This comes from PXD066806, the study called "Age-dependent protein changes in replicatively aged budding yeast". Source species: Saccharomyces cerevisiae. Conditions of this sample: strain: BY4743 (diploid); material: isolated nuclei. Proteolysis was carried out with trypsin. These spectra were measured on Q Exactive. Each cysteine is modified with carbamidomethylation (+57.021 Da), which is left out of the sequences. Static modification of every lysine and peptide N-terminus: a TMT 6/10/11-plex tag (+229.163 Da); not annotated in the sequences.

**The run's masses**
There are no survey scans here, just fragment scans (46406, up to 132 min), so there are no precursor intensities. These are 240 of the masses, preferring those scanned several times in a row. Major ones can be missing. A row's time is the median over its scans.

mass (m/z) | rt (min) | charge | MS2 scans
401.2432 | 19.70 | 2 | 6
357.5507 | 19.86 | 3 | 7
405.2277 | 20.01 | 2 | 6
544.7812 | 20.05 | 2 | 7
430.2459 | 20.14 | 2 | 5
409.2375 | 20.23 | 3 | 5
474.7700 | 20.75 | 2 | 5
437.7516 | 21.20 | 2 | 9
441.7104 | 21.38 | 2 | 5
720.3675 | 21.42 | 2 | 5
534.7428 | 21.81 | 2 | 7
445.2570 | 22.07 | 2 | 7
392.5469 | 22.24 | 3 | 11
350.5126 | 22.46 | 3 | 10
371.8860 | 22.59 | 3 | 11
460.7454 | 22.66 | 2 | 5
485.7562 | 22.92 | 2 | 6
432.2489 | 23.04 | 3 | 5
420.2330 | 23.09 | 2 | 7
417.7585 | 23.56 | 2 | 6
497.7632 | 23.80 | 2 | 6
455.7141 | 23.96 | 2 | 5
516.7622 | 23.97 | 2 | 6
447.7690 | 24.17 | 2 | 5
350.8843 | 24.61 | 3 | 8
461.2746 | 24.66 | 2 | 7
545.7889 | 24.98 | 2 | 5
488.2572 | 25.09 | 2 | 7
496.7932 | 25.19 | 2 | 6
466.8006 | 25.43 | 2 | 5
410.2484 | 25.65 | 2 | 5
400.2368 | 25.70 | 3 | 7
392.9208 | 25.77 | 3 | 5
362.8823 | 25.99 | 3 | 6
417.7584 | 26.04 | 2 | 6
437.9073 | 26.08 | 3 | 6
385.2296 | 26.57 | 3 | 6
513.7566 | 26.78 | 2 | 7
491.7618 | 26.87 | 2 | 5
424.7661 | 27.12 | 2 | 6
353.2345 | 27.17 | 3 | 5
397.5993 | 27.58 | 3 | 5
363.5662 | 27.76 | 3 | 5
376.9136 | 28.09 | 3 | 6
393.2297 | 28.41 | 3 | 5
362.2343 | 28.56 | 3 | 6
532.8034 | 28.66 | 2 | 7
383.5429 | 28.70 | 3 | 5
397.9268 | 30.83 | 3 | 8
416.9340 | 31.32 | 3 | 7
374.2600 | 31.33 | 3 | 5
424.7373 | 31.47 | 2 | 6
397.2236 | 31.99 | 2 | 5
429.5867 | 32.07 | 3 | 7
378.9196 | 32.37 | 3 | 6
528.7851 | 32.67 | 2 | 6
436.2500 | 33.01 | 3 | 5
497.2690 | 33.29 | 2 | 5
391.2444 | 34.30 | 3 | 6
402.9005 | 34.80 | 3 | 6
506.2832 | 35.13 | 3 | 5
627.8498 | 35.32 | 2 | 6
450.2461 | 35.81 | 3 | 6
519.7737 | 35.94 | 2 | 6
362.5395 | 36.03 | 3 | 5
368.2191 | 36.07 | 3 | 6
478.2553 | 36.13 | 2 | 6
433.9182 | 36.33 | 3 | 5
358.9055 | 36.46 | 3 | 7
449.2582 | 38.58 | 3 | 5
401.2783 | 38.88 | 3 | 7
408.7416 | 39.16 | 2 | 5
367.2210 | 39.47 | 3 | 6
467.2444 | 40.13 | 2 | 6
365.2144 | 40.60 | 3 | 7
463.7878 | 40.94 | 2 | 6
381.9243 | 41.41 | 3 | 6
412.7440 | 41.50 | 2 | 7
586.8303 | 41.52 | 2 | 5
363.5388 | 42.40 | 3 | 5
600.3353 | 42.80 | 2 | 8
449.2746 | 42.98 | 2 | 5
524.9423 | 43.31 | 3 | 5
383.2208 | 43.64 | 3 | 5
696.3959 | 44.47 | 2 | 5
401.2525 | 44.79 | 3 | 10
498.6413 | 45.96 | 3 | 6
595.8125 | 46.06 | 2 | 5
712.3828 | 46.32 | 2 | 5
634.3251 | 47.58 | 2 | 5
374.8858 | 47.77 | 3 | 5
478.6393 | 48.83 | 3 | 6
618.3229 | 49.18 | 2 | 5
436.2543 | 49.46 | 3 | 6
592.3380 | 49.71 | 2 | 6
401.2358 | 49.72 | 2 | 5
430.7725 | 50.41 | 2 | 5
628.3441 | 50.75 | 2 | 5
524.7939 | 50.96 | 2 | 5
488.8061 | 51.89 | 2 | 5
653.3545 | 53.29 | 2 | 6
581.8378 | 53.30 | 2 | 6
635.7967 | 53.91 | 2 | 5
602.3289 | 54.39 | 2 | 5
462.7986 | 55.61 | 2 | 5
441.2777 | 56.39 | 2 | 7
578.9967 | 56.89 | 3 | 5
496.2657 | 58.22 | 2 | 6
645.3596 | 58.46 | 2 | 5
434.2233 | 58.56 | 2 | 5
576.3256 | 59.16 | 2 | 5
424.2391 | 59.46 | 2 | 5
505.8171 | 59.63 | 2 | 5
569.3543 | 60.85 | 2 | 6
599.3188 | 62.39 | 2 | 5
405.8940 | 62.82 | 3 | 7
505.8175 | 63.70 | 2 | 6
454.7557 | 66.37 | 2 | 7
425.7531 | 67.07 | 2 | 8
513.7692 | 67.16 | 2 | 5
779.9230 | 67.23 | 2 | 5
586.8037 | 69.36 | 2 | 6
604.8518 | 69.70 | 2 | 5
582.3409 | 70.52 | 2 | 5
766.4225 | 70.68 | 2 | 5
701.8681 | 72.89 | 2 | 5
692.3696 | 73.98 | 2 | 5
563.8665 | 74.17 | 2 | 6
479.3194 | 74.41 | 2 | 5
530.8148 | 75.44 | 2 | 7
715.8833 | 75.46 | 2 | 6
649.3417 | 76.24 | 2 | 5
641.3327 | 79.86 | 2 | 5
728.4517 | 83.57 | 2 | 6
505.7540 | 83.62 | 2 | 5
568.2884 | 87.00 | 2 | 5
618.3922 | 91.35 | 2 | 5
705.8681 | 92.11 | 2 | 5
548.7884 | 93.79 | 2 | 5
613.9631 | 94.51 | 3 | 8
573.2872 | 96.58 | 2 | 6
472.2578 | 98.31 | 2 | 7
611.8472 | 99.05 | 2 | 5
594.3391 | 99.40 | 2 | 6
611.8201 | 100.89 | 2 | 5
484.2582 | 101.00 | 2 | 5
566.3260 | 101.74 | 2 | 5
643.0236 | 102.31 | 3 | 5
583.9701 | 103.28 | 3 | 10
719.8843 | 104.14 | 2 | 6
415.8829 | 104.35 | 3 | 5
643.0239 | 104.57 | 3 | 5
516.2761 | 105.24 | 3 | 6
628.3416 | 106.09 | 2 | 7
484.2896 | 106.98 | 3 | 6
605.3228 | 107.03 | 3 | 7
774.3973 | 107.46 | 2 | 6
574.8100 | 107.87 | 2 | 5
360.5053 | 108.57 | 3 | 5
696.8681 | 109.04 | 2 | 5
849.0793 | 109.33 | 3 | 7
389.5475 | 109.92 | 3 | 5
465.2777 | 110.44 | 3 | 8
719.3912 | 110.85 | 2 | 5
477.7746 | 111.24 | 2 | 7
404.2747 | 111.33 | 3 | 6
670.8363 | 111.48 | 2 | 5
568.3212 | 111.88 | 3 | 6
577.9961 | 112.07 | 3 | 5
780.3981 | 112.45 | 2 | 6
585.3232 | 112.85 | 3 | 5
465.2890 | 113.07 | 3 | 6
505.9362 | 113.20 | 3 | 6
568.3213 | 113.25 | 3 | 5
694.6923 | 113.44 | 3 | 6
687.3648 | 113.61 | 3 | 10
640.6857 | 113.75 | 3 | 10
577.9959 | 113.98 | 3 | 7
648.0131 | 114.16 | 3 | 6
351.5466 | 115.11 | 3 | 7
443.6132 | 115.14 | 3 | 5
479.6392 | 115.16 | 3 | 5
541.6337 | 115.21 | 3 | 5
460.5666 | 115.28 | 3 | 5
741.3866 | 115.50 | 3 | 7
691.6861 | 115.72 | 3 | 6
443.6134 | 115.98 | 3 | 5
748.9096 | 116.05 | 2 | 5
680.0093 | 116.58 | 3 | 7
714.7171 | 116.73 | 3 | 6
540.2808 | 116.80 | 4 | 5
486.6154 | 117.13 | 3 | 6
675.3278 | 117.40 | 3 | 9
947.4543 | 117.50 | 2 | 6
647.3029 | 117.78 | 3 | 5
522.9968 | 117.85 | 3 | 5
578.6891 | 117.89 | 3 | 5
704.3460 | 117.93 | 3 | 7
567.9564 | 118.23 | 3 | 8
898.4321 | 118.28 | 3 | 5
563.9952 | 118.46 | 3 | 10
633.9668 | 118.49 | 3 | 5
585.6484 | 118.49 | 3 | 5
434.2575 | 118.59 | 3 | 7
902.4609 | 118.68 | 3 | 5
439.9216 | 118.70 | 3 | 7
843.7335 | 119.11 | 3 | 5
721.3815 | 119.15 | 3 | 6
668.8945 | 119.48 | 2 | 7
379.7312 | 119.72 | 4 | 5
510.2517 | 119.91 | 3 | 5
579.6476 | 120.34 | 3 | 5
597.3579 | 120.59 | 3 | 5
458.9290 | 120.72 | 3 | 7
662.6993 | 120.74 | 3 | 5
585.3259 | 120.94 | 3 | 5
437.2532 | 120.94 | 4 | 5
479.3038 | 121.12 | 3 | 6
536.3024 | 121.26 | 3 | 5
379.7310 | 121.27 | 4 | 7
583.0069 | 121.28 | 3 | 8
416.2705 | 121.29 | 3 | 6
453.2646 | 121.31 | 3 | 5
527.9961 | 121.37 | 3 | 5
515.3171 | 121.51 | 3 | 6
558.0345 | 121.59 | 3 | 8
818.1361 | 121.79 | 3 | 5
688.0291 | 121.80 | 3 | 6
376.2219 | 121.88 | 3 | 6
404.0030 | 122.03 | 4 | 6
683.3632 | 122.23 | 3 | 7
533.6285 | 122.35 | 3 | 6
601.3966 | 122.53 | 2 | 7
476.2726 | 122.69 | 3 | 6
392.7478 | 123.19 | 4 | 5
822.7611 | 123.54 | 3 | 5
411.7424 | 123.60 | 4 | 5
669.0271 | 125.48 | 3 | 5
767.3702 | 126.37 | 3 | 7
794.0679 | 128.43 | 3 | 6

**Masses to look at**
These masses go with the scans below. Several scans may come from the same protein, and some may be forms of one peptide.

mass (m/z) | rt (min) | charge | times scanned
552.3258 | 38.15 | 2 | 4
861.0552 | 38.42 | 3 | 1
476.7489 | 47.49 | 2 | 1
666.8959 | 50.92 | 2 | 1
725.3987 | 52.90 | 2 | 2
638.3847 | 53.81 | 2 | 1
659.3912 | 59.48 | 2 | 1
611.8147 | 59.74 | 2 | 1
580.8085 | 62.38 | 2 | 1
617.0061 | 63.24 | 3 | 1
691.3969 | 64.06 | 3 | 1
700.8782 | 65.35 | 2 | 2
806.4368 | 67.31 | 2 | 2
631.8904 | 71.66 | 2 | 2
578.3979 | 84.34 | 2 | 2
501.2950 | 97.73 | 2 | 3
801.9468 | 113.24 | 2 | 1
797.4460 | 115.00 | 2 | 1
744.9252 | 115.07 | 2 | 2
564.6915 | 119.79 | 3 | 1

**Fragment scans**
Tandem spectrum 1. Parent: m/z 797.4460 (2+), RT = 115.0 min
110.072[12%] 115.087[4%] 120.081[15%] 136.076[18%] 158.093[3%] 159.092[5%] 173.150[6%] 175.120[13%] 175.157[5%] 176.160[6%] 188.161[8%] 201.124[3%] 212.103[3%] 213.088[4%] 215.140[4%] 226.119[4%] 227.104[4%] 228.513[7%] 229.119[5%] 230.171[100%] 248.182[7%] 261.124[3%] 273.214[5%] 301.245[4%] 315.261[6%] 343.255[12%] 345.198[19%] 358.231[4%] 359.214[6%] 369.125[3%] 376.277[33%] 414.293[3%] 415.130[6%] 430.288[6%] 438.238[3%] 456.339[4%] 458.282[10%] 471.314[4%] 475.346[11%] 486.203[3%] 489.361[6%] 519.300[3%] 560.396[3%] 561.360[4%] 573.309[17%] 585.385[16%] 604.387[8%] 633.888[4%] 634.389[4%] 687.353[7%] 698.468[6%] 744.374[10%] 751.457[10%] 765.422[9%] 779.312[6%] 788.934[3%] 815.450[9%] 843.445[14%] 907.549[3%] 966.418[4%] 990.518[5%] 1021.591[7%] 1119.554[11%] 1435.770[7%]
Fragment matches: 120.081: Imm-F, 230.171: intact tag, 345.198: b1, 376.277: y1, 430.288: a2, 458.282: b2, 475.346: y2, 573.309: b3, 604.387: y3, 687.353: b4, 744.374: b5, 751.457: y4, 788.934: precursor-NH3²⁺, 815.450: a6, 843.445: b6, 907.549: y6, 990.518: b7, 1021.591: y7, 1119.554: b8
ID: DIDNGVFEVK
Estimated probability: 0.99

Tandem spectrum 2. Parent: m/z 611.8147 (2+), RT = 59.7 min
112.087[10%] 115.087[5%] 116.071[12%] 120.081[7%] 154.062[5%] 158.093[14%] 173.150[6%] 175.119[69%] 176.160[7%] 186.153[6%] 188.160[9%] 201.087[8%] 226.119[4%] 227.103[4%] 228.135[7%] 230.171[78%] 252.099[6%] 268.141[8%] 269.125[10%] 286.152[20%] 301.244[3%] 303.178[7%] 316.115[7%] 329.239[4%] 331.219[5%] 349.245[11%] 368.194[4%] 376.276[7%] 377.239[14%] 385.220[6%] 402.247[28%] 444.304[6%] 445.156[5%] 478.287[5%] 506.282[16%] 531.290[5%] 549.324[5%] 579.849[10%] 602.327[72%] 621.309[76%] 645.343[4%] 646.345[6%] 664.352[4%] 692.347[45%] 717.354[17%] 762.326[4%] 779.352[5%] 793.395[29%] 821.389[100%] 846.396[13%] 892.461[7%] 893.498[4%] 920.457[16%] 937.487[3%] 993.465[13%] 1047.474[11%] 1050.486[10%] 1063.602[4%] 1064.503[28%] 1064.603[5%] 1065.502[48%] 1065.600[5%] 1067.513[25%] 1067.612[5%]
Fragment matches: 112.087: Imm-R-NH3, 120.081: Imm-F, 158.093: y1-NH3, 175.119: y1, 201.087: internal AE, 228.135: internal VQ, 230.171: intact tag, 286.152: y2-NH3, 303.178: y2, 316.115: internal EDA, 349.245: a1, 377.239: b1, 385.220: y3-NH3, 402.247: y3, 445.156: internal EDAE, 478.287: a2, 506.282: b2, 531.290: y4, 602.327: y5, 621.309: b3, 664.352: a4, 692.347: b4, 717.354: y6, 793.395: a5, 821.389: b5, 846.396: y7, 892.461: a6, 920.457: b6
ID: FEDAEVQR
Estimated probability: 0.99

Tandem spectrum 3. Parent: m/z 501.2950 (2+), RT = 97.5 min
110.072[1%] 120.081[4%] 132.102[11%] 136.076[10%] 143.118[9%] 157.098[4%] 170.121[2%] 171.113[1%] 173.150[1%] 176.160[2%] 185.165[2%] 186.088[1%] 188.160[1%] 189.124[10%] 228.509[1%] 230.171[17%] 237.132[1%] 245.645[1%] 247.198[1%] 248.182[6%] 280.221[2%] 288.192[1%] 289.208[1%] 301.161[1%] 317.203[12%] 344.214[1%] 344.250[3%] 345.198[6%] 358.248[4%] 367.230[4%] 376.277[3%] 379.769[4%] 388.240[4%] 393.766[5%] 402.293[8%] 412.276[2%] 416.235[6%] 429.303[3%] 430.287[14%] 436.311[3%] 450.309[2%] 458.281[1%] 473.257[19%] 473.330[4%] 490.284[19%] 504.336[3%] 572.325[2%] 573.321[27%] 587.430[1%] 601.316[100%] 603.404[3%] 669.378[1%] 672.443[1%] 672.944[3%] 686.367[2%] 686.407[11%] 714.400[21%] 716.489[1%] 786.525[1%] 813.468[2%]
Fragment matches: 132.102: y1, 157.098: internal VG, 171.113: y2-H2O, 186.088: internal GQ, 189.124: y2, 230.171: intact tag, 288.192: y3, 317.203: a1, 345.198: b1, 388.240: a2, 416.235: b2, 473.257: b3, 573.321: a4, 601.316: b4, 686.407: a5, 714.400: b5, 813.468: b6
ID: DAGQIVGL
Estimated probability: 0.99

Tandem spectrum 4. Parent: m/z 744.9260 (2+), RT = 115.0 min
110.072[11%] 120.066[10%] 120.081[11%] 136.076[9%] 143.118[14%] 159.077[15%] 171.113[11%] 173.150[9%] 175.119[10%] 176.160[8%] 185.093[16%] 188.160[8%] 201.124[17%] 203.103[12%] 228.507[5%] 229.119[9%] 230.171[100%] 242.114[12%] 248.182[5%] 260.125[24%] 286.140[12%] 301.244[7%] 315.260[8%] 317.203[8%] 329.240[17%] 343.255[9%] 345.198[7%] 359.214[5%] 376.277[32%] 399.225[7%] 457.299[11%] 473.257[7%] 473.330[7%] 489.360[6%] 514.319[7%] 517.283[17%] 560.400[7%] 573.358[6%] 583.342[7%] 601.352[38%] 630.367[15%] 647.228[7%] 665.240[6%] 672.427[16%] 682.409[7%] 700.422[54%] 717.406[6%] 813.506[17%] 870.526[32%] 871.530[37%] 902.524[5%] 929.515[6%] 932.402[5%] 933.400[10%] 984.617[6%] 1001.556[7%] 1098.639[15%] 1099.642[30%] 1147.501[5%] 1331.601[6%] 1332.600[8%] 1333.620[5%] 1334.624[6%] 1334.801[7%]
Fragment matches: 120.066: y1, 203.103: y2-H2O, 230.171: intact tag, 260.125: y3-H2O, 286.140: internal GID, 301.244: a1, 329.240: b1, 399.225: internal IGID, 457.299: b2, 514.319: b3, 573.358: a4, 583.342: b4-H2O, 601.352: b4, 672.427: a5, 682.409: b5-H2O, 700.422: b5, 813.506: b6, 870.526: b7, 1098.639: b9
ID: VQGSVIGIDLGTT
Estimated probability: 0.99

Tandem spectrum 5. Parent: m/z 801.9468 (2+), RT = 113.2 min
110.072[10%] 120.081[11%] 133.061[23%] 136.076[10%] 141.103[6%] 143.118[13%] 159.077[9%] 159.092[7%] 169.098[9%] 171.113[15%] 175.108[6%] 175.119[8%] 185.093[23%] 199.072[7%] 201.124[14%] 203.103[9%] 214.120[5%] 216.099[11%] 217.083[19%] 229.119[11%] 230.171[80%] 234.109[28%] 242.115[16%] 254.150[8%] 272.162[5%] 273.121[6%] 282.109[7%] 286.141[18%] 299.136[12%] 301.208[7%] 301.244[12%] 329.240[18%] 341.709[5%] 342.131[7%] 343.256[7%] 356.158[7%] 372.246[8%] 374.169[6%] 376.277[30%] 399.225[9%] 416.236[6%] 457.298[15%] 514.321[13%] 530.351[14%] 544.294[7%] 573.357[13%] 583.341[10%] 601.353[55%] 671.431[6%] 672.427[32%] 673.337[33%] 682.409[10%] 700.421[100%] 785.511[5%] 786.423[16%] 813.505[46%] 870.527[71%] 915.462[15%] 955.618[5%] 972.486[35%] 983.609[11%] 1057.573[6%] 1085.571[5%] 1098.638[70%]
Against scan 4, this peptide measures about 114.04 Da heavier. Shared peaks include scan 4's b1, b2, b3, b4, b5, b6, b7 and b9. Moved by the same mass: that scan's y1 to 234.109 (y2 here).
Fragment matches: 133.061: y1, 143.118: internal IG-CO, 159.077: internal GT, 171.113: internal IG, 175.108: internal TT-CO, 185.093: internal TT-H2O, 201.124: internal ID-CO, 203.103: internal TT, 216.099: y2-H2O, 217.083: y2-NH3, 229.119: internal ID, 230.171: intact tag, 234.109: y2, 254.150: internal LGT-H2O, 272.162: internal LGT, 273.121: internal QGS, 286.141: internal GID, 301.244: a1, 329.240: b1, 374.169: y4-H2O, 399.225: internal IGID, 457.298: b2, 514.321: b3, 573.357: a4, 583.341: b4-H2O, 601.353: b4, 672.427: a5, 682.409: b5-H2O, 700.421: b5, 785.511: a6, 813.505: b6, 870.527: b7, 955.618: a8, 983.609: b8, 1098.638: b9
ID: VQGSVIGIDLGTTN
Estimated probability: 0.99

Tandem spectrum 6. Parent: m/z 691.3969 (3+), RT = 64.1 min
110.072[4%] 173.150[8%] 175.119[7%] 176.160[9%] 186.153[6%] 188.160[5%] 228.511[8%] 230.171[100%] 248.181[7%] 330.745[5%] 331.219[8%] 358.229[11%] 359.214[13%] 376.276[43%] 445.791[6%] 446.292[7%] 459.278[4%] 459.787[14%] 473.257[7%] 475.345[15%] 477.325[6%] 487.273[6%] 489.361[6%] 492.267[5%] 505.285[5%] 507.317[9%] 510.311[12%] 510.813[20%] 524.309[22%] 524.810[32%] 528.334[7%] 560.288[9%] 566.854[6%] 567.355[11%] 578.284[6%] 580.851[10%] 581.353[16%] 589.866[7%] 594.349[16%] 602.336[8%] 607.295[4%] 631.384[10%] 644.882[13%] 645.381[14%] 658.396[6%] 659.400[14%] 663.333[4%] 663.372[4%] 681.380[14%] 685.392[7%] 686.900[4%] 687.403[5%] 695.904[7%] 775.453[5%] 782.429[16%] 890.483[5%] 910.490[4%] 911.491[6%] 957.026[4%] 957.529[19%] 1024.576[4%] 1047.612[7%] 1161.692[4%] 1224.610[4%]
Fragment matches: 230.171: intact tag, 331.219: b1, 376.276: y1, 459.787: b4²⁺, 507.317: y2, 524.309: b5²⁺, 524.810: b5²⁺ M+1, 580.851: b6²⁺, 581.353: b6²⁺ M+1, 594.349: y3, 644.882: b7²⁺, 645.381: b7²⁺ M+1, 663.372: y4-H2O, 681.380: y4, 782.429: y5, 910.490: y6, 911.491: y6 M+1, 1047.612: b5
ID: TKTEELQTSSMK selected as M+2
Estimated probability: 0.99

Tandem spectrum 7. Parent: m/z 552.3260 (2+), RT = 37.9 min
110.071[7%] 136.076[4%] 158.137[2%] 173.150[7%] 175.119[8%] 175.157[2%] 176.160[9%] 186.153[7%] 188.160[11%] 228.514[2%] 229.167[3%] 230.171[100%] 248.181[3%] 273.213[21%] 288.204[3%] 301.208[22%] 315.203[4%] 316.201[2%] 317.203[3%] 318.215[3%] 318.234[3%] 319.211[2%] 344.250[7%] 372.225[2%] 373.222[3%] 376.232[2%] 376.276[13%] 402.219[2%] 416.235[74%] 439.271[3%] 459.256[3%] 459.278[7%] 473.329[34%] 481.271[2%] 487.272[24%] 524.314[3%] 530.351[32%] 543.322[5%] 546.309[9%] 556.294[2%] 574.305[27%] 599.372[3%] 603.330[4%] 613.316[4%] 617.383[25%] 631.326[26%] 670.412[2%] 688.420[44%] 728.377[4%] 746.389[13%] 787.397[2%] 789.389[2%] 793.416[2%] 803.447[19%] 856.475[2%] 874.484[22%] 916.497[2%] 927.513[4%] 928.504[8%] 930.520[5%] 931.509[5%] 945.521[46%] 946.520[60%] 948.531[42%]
Fragment matches: 230.171: intact tag, 273.213: a1, 301.208: b1, 376.276: y1, 416.235: b2, 459.278: a3, 473.329: y2, 487.272: b3, 530.351: y3, 543.322: precursor-H2O²⁺, 546.309: a4, 556.294: b4-H2O, 574.305: b4, 599.372: y4-H2O, 603.330: a5, 613.316: b5-H2O, 617.383: y4, 631.326: b5, 670.412: y5-H2O, 688.420: y5, 728.377: b6, 803.447: y6
ID: ADASGPK
Estimated probability: 0.99

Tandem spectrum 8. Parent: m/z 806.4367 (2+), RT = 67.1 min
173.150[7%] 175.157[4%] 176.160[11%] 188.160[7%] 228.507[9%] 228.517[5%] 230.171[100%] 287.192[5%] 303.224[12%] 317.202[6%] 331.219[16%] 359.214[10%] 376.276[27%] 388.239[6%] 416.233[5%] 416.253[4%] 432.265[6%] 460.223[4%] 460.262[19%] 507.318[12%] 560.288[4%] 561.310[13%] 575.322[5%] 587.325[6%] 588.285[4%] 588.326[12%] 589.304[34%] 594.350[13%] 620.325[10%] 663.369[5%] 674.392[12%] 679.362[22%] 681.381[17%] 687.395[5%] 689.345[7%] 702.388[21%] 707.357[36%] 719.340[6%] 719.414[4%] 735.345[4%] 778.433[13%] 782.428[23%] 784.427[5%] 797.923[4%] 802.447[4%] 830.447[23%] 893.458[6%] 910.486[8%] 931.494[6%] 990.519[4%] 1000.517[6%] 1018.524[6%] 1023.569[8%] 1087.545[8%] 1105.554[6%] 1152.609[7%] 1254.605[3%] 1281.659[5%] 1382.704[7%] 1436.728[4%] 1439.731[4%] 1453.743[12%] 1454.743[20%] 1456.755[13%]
Fragment matches: 230.171: intact tag, 303.224: a1, 331.219: b1, 376.276: y1, 432.265: a2, 460.262: b2, 507.318: y2, 561.310: a3, 589.304: b3, 594.350: y3, 663.369: y4-H2O, 674.392: a4, 681.381: y4, 702.388: b4, 782.428: y5, 797.923: precursor-NH3²⁺, 802.447: a5, 830.447: b5, 893.458: y6-NH3, 910.486: y6, 931.494: b6, 1000.517: b7-H2O, 1018.524: b7, 1023.569: y7, 1087.545: b8-H2O, 1105.554: b8, 1152.609: y8, 1281.659: y9
ID: TEELQTSSMK
Estimated probability: 0.99

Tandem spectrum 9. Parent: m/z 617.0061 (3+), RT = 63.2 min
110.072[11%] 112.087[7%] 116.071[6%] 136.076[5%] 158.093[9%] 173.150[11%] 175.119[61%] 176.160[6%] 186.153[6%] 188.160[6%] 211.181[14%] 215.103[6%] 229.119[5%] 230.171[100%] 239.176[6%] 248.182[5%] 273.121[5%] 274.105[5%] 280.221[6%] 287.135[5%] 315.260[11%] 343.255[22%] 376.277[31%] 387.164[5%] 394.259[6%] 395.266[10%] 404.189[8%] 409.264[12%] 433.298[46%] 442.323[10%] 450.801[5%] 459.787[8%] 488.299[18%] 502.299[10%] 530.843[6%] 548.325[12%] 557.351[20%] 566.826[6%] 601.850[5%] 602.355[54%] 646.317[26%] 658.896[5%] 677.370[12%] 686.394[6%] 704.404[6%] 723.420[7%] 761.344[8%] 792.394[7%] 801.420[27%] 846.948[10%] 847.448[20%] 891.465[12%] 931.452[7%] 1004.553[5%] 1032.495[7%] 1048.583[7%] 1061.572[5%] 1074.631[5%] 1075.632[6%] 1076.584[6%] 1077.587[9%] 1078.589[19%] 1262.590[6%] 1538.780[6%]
Fragment matches: 112.087: Imm-R-NH3, 158.093: y1-NH3, 175.119: y1, 230.171: intact tag, 273.121: y2-NH3, 387.164: y3-NH3, 404.189: y3, 409.264: b3²⁺, 459.787: b4²⁺, 488.299: b5²⁺, 602.355: b7²⁺, 646.317: y5, 658.896: b8²⁺, 723.420: b9²⁺, 761.344: y6, 931.452: y8, 1032.495: y9, 1262.590: y11
ID: KTETGIDLENDR
Estimated probability: 0.99

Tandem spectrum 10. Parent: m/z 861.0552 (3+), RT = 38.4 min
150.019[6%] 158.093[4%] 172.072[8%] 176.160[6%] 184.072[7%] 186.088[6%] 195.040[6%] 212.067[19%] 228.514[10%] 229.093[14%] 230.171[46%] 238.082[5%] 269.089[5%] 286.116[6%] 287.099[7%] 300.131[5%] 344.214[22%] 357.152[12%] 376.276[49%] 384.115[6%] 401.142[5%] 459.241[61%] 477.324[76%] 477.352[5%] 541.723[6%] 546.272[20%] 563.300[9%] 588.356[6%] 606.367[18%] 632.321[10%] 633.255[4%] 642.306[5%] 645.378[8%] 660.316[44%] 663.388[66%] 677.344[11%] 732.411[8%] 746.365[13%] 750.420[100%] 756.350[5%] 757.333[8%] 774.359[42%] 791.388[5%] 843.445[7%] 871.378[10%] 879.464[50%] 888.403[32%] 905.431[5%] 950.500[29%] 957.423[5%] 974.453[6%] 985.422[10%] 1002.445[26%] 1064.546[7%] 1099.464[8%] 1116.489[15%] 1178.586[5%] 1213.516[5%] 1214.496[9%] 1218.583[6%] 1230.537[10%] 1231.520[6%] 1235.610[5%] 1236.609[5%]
Fragment matches: 158.093: internal NA-CO, 172.072: internal GN, 186.088: internal NA, 229.093: internal NN, 230.171: intact tag, 286.116: internal GNN, 287.099: internal NN(deam)G, 300.131: internal NNA, 344.214: b1, 357.152: internal GNNA, 376.276: y1, 401.142: internal NNN(deam)G, 459.241: b2, 477.324: y2, 546.272: b3, 588.356: y3-H2O, 606.367: y3, 632.321: a4, 642.306: b4-H2O, 645.378: y4-H2O, 660.316: b4, 663.388: y4, 732.411: y5-H2O, 746.365: a5, 750.420: y5, 756.350: b5-H2O, 757.333: b5-NH3, 774.359: b5, 871.378: b6-NH3, 879.464: y6, 888.403: b6, 950.500: y7, 974.453: a7, 985.422: b7-NH3, 1002.445: b7, 1064.546: y8, 1099.464: b8-NH3, 1116.489: b8, 1178.586: y9, 1213.516: b9-NH3, 1218.583: y10-NH3, 1230.537: b9, 1235.610: y10, 1236.609: y10 M+1
ID: NDSNNNNNNN(deam)GNNAESGETK selected as M+1
Estimated probability: 0.65
Close rivals: NDSNNNNNN(deam)NGNNAESGETK selected as M+1, 0.20

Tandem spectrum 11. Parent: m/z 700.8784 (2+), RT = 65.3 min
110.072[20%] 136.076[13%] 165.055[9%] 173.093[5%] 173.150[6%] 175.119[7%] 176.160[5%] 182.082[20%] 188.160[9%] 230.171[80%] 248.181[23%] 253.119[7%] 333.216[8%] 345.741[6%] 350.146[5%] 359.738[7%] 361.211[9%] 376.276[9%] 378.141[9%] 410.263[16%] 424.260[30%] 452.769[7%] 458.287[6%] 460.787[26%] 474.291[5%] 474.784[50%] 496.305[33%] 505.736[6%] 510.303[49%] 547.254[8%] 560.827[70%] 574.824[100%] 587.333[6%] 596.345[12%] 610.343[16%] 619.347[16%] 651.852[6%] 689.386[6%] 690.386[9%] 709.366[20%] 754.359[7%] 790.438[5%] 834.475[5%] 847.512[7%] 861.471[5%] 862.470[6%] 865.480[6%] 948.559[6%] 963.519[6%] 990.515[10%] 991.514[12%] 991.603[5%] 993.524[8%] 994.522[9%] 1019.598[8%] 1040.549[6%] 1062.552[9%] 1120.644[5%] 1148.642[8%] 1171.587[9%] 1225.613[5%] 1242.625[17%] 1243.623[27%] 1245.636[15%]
Fragment matches: 136.076: Imm-Y, 182.082: y1, 230.171: intact tag, 253.119: y2, 333.216: a1, 361.211: b1, 474.784: b4²⁺, 510.303: b5²⁺, 574.824: b6²⁺, 610.343: b7²⁺, 847.512: b3, 948.559: b4, 991.603: a5, 1019.598: b5, 1040.549: y7, 1120.644: a6, 1148.642: b6
ID: MKETAEAY
Estimated probability: 0.98

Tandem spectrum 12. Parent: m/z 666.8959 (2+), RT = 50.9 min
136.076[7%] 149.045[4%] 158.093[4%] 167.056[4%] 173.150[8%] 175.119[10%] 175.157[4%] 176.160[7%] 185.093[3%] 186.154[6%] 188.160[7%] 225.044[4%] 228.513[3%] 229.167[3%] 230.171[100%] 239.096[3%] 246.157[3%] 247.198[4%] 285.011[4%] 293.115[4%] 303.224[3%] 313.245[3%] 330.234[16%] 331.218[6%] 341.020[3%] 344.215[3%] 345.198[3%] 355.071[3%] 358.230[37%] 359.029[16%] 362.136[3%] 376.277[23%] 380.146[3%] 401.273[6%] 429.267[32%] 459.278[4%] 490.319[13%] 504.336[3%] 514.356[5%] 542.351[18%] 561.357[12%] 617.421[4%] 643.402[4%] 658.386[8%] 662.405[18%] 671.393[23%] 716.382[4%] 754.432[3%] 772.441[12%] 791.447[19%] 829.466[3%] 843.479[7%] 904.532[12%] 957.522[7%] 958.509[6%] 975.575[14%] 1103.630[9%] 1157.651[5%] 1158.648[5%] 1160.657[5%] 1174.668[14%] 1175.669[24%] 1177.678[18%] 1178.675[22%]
Fragment matches: 230.171: intact tag, 330.234: a1, 358.230: b1, 376.277: y1, 401.273: a2, 429.267: b2, 490.319: y2, 514.356: a3, 542.351: b3, 561.357: y3, 643.402: a4, 658.386: precursor-NH3²⁺, 662.405: y4, 671.393: b4, 754.432: b5-H2O, 772.441: b5, 791.447: y5, 843.479: b6, 904.532: y6, 957.522: b7, 975.575: y7
ID: QAIETANK
Estimated probability: 0.99

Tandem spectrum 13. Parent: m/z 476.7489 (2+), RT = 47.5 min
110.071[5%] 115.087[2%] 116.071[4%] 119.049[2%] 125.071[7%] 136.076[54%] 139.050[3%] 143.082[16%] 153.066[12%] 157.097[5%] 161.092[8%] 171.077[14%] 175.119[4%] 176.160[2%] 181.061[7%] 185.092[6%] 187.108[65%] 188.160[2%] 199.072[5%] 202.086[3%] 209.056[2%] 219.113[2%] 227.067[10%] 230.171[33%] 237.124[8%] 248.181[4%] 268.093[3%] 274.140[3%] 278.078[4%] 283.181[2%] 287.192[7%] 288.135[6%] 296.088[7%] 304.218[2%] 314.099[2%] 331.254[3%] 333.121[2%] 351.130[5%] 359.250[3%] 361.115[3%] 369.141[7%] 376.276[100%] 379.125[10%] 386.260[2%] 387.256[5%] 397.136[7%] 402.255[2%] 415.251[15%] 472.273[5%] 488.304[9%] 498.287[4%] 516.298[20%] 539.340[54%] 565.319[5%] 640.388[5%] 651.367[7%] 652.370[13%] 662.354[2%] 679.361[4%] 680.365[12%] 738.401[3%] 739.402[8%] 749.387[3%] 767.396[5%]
Fragment matches: 136.076: Imm-Y, 187.108: y2, 230.171: intact tag, 274.140: y3, 287.192: b1, 387.256: a2, 415.251: b2, 488.304: a3, 498.287: b3-H2O, 516.298: b3, 651.367: a4, 679.361: b4
ID: GQTYSPA
Estimated probability: 0.95

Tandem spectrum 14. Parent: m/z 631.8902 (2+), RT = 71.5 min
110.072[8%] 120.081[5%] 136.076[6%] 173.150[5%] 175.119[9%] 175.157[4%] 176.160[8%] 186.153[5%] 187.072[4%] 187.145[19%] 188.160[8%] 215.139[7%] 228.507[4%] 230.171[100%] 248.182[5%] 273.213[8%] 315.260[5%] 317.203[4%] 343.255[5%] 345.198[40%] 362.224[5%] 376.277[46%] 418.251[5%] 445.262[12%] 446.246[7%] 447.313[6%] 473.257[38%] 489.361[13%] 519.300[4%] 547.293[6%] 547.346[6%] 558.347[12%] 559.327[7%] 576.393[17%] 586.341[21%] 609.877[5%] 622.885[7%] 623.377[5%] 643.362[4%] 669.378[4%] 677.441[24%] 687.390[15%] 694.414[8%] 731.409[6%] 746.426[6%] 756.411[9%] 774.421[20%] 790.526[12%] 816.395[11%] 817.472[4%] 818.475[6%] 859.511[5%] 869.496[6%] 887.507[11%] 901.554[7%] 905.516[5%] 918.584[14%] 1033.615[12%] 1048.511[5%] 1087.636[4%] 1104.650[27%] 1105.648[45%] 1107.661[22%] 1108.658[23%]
Fragment matches: 187.145: internal IT-CO, 215.139: internal IT, 230.171: intact tag, 317.203: a1, 345.198: b1, 376.277: y1, 445.262: a2, 473.257: b2, 489.361: y2, 558.347: a3, 576.393: y3, 586.341: b3, 622.885: precursor-H2O²⁺, 623.377: precursor-NH3²⁺, 669.378: b4-H2O, 677.441: y4, 687.390: b4, 746.426: a5, 756.411: b5-H2O, 774.421: b5, 790.526: y5, 859.511: a6, 869.496: b6-H2O, 887.507: b6, 901.554: y6-NH3, 918.584: y6
ID: DQITSLK
Estimated probability: 0.99

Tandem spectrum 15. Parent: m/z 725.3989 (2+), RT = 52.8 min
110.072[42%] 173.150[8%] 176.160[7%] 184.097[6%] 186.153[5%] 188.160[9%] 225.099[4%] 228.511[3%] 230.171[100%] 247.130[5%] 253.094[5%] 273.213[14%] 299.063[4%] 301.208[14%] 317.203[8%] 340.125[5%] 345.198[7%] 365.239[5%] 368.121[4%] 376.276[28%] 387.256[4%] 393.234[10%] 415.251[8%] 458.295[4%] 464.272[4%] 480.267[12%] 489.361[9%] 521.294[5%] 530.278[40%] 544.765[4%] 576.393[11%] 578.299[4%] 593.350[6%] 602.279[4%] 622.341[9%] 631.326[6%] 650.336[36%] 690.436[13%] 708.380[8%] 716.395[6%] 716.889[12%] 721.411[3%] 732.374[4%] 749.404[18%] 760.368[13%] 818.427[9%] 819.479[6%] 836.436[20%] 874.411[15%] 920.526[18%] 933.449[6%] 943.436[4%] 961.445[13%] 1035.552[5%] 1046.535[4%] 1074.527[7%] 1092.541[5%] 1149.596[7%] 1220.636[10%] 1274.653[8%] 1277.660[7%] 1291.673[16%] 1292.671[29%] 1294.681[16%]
Fragment matches: 230.171: intact tag, 273.213: a1, 301.208: b1, 376.276: y1, 387.256: a2, 415.251: b2, 489.361: y2, 530.278: b3, 576.393: y3, 631.326: b4, 690.436: y4, 716.395: precursor-H2O²⁺, 716.889: precursor-NH3²⁺, 732.374: a5, 760.368: b5, 819.479: y5, 874.411: b6, 920.526: y6, 933.449: a7, 943.436: b7-H2O, 961.445: b7, 1035.552: y7, 1046.535: a8, 1074.527: b8, 1149.596: y8
ID: ANDTENSLK
Estimated probability: 0.80
Close rivals: ANDTENSIK, 0.15
Mass alone cannot separate the I and L versions.

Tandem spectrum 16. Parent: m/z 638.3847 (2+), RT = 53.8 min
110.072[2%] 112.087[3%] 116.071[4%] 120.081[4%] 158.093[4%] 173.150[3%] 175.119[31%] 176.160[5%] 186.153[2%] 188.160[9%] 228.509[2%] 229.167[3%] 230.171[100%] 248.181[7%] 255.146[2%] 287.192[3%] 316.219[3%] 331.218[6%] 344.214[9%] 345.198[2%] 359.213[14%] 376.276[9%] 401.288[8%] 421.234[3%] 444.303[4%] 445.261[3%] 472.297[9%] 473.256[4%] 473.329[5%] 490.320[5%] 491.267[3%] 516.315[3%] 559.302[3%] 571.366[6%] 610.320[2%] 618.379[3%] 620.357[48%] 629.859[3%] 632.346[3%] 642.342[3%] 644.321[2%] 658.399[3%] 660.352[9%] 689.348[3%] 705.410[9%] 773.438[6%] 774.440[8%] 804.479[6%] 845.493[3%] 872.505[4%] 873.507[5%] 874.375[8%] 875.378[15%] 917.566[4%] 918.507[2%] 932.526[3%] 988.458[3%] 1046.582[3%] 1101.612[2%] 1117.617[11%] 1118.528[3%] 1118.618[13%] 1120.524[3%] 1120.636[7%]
Fragment matches: 230.171: intact tag, 331.218: a1, 359.213: b1, 376.276: y1, 444.303: a2, 472.297: b2, 490.320: y2, 571.366: b3, 618.379: y3, 658.399: b4, 705.410: y4, 804.479: y5, 917.566: y6
ID: EIVSQNK
Estimated probability: 0.99
Probable second peptide in the scan: GQNDDDLIR/2 at m/z 637.83, with 175.119: y1, 401.288: y3, 516.315: y4, 644.321: b4, 874.375: b6

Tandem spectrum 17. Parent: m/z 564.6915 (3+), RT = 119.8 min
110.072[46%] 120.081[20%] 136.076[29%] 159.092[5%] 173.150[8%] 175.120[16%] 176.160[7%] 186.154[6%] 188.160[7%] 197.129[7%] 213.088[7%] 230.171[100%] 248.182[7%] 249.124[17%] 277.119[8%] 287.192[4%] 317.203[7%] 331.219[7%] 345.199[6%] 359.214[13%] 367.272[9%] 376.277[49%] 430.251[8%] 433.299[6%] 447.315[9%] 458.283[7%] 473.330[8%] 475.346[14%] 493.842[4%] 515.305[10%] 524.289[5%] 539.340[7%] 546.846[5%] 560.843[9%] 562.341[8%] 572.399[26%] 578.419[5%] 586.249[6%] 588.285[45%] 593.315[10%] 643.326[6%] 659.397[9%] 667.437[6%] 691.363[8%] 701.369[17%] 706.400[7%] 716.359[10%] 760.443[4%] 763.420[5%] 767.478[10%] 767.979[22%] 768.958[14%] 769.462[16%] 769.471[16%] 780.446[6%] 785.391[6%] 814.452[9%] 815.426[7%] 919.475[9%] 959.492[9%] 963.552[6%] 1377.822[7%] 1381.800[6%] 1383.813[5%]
Fragment matches: 136.076: Imm-Y, 230.171: intact tag, 331.219: a1, 359.214: b1, 376.277: y1, 430.251: b2, 475.346: y2, 493.842: y5²⁺, 560.843: b6²⁺, 572.399: y3, 593.315: b3, 667.437: y8²⁺, 706.400: b4, 763.420: b5
ID: EAYLGKPVK
Estimated probability: 0.99

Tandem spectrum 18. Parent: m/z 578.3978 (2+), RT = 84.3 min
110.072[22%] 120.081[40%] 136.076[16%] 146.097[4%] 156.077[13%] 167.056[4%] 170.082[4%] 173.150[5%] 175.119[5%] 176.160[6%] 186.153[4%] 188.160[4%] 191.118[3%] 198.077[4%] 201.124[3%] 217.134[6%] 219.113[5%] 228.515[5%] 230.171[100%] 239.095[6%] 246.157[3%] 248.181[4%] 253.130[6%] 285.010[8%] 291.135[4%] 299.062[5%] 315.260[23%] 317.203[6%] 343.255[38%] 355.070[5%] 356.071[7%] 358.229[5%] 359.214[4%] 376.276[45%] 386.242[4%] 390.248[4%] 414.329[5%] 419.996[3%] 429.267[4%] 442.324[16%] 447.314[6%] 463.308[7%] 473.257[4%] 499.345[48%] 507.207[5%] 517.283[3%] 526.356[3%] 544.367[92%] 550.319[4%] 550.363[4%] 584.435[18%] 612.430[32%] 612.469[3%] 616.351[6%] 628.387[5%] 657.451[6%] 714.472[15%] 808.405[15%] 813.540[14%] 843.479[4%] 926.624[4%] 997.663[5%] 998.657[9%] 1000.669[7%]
Fragment matches: 230.171: intact tag, 315.260: a1, 343.255: b1, 376.276: y1, 414.329: a2, 442.324: b2, 447.314: y2, 499.345: b3, 526.356: y3-H2O, 544.367: y3, 584.435: a4, 612.430: b4, 657.451: y4, 714.472: y5, 813.540: y6
ID: LVGIPAK
Estimated probability: 0.99

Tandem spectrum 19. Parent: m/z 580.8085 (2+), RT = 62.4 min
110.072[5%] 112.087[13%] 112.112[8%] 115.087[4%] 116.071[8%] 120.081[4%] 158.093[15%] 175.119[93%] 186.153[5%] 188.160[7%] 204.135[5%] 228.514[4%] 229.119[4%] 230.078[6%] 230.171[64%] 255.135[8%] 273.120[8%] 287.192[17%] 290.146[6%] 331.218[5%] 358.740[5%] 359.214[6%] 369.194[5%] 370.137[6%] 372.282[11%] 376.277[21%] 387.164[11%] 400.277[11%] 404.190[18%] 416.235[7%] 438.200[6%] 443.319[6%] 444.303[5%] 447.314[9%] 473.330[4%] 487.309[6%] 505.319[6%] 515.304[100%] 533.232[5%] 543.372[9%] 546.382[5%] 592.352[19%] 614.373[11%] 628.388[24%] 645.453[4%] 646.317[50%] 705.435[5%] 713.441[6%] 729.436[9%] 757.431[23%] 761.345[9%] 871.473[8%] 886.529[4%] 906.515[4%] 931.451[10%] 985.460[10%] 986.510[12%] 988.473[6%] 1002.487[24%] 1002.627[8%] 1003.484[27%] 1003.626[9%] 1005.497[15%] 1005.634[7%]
Against scan 9, this peptide measures about 688.39 Da lighter. Recurring here: scan 9's y1, y3, y5 and y6.
Fragment matches: 112.087: Imm-R-NH3, 158.093: y1-NH3, 175.119: y1, 229.119: internal ID, 230.078: internal ND, 230.171: intact tag, 273.120: y2-NH3, 287.192: b1, 290.146: y2, 372.282: a2, 387.164: y3-NH3, 400.277: b2, 404.190: y3, 487.309: a3, 515.304: b3, 533.232: y4, 628.388: b4, 646.317: y5, 729.436: a5, 757.431: b5, 761.345: y6, 871.473: b6, 986.510: b7
ID: GIDLENDR
Estimated probability: 0.99

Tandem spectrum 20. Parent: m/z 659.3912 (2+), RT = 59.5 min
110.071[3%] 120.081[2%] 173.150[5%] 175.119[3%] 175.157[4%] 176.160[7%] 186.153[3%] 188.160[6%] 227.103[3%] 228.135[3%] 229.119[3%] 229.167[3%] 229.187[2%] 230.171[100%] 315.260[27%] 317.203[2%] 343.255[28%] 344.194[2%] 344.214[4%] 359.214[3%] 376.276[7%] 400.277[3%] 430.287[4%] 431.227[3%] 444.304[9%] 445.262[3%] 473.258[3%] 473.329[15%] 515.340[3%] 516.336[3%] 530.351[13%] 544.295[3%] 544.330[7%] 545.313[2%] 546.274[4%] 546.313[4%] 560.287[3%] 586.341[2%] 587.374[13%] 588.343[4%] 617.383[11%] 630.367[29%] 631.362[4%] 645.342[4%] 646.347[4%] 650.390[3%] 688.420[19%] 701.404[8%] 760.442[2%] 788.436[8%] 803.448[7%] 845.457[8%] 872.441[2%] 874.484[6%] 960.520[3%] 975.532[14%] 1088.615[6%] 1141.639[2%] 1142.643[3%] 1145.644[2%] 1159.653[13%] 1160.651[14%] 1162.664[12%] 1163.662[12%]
Compared with scan 7, the neutral mass is about 214.13 Da heavier. The peaks in common include scan 7's y1, y2, y3, y4, y5 and y6. Moved by the same mass: scan 7's b1 to 515.340 (b3 here), b2 to 630.367 (b4 here), b3 to 701.404 (b5 here), b4 to 788.436 (b6 here), b5 to 845.457 (b7 here).
Fragment matches: 230.171: intact tag, 315.260: a1, 343.255: b1, 376.276: y1, 444.304: b2, 473.329: y2, 515.340: b3, 530.351: y3, 617.383: y4, 630.367: b4, 650.390: precursor-H2O²⁺, 688.420: y5, 701.404: b5, 760.442: a6, 788.436: b6, 803.448: y6, 845.457: b7, 874.484: y7, 975.532: y8
ID: ITADASGPK
Estimated probability: 0.99

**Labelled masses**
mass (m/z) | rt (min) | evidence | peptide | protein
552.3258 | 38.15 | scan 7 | ADASGPK | SSC1
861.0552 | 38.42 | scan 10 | NDSNNNNNNN(deam)GNNAESGETK selected as M+1 (uncertain) | SSC1
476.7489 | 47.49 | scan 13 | GQTYSPA | SSC1
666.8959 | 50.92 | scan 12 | QAIETANK | SSC1
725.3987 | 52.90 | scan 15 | ANDTENSLK (I or L uncertain) | SSC1 (or a close relative)
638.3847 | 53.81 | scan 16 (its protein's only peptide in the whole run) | EIVSQNK | ADE17 (rests on one peptide)
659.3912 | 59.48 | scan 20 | ITADASGPK | SSC1
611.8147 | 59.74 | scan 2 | FEDAEVQR | SSC1 (or a close relative)
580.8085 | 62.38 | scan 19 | GIDLENDR | SSC1
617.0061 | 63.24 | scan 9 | KTETGIDLENDR | SSC1
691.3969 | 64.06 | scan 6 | TKTEELQTSSMK selected as M+2 | SSC1
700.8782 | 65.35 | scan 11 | MKETAEAY | SSC1 (or a close relative)
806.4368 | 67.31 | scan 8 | TEELQTSSMK | SSC1
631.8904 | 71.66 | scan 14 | DQITSLK | SSC1
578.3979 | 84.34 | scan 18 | LVGIPAK | SSC1
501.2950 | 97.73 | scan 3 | DAGQIVGL | SSC1
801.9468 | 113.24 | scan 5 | VQGSVIGIDLGTTN | SSC1
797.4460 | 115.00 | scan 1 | DIDNGVFEVK | SSC1
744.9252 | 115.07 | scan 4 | VQGSVIGIDLGTT | SSC1
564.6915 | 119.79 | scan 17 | EAYLGKPVK | SSC1

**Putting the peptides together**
- Scans 1, 2, 3, 4, 5, 6, 7, 8, 9, 10, 11, 12, 13, 14, 15, 17, 18, 19 and 20: 19 peptides of Import motor subunit, mitochondrial (SSC1, P0CS90). These scans cover residues 28-41, 77-83, 105-112, 135-141, 151-164, 184-191, 233-242, 268-279, 309-317, 554-561, 566-574, 590-596, 615-626 and 634-653 of its 654 residues. 3 of the peptides could also come from a close relative.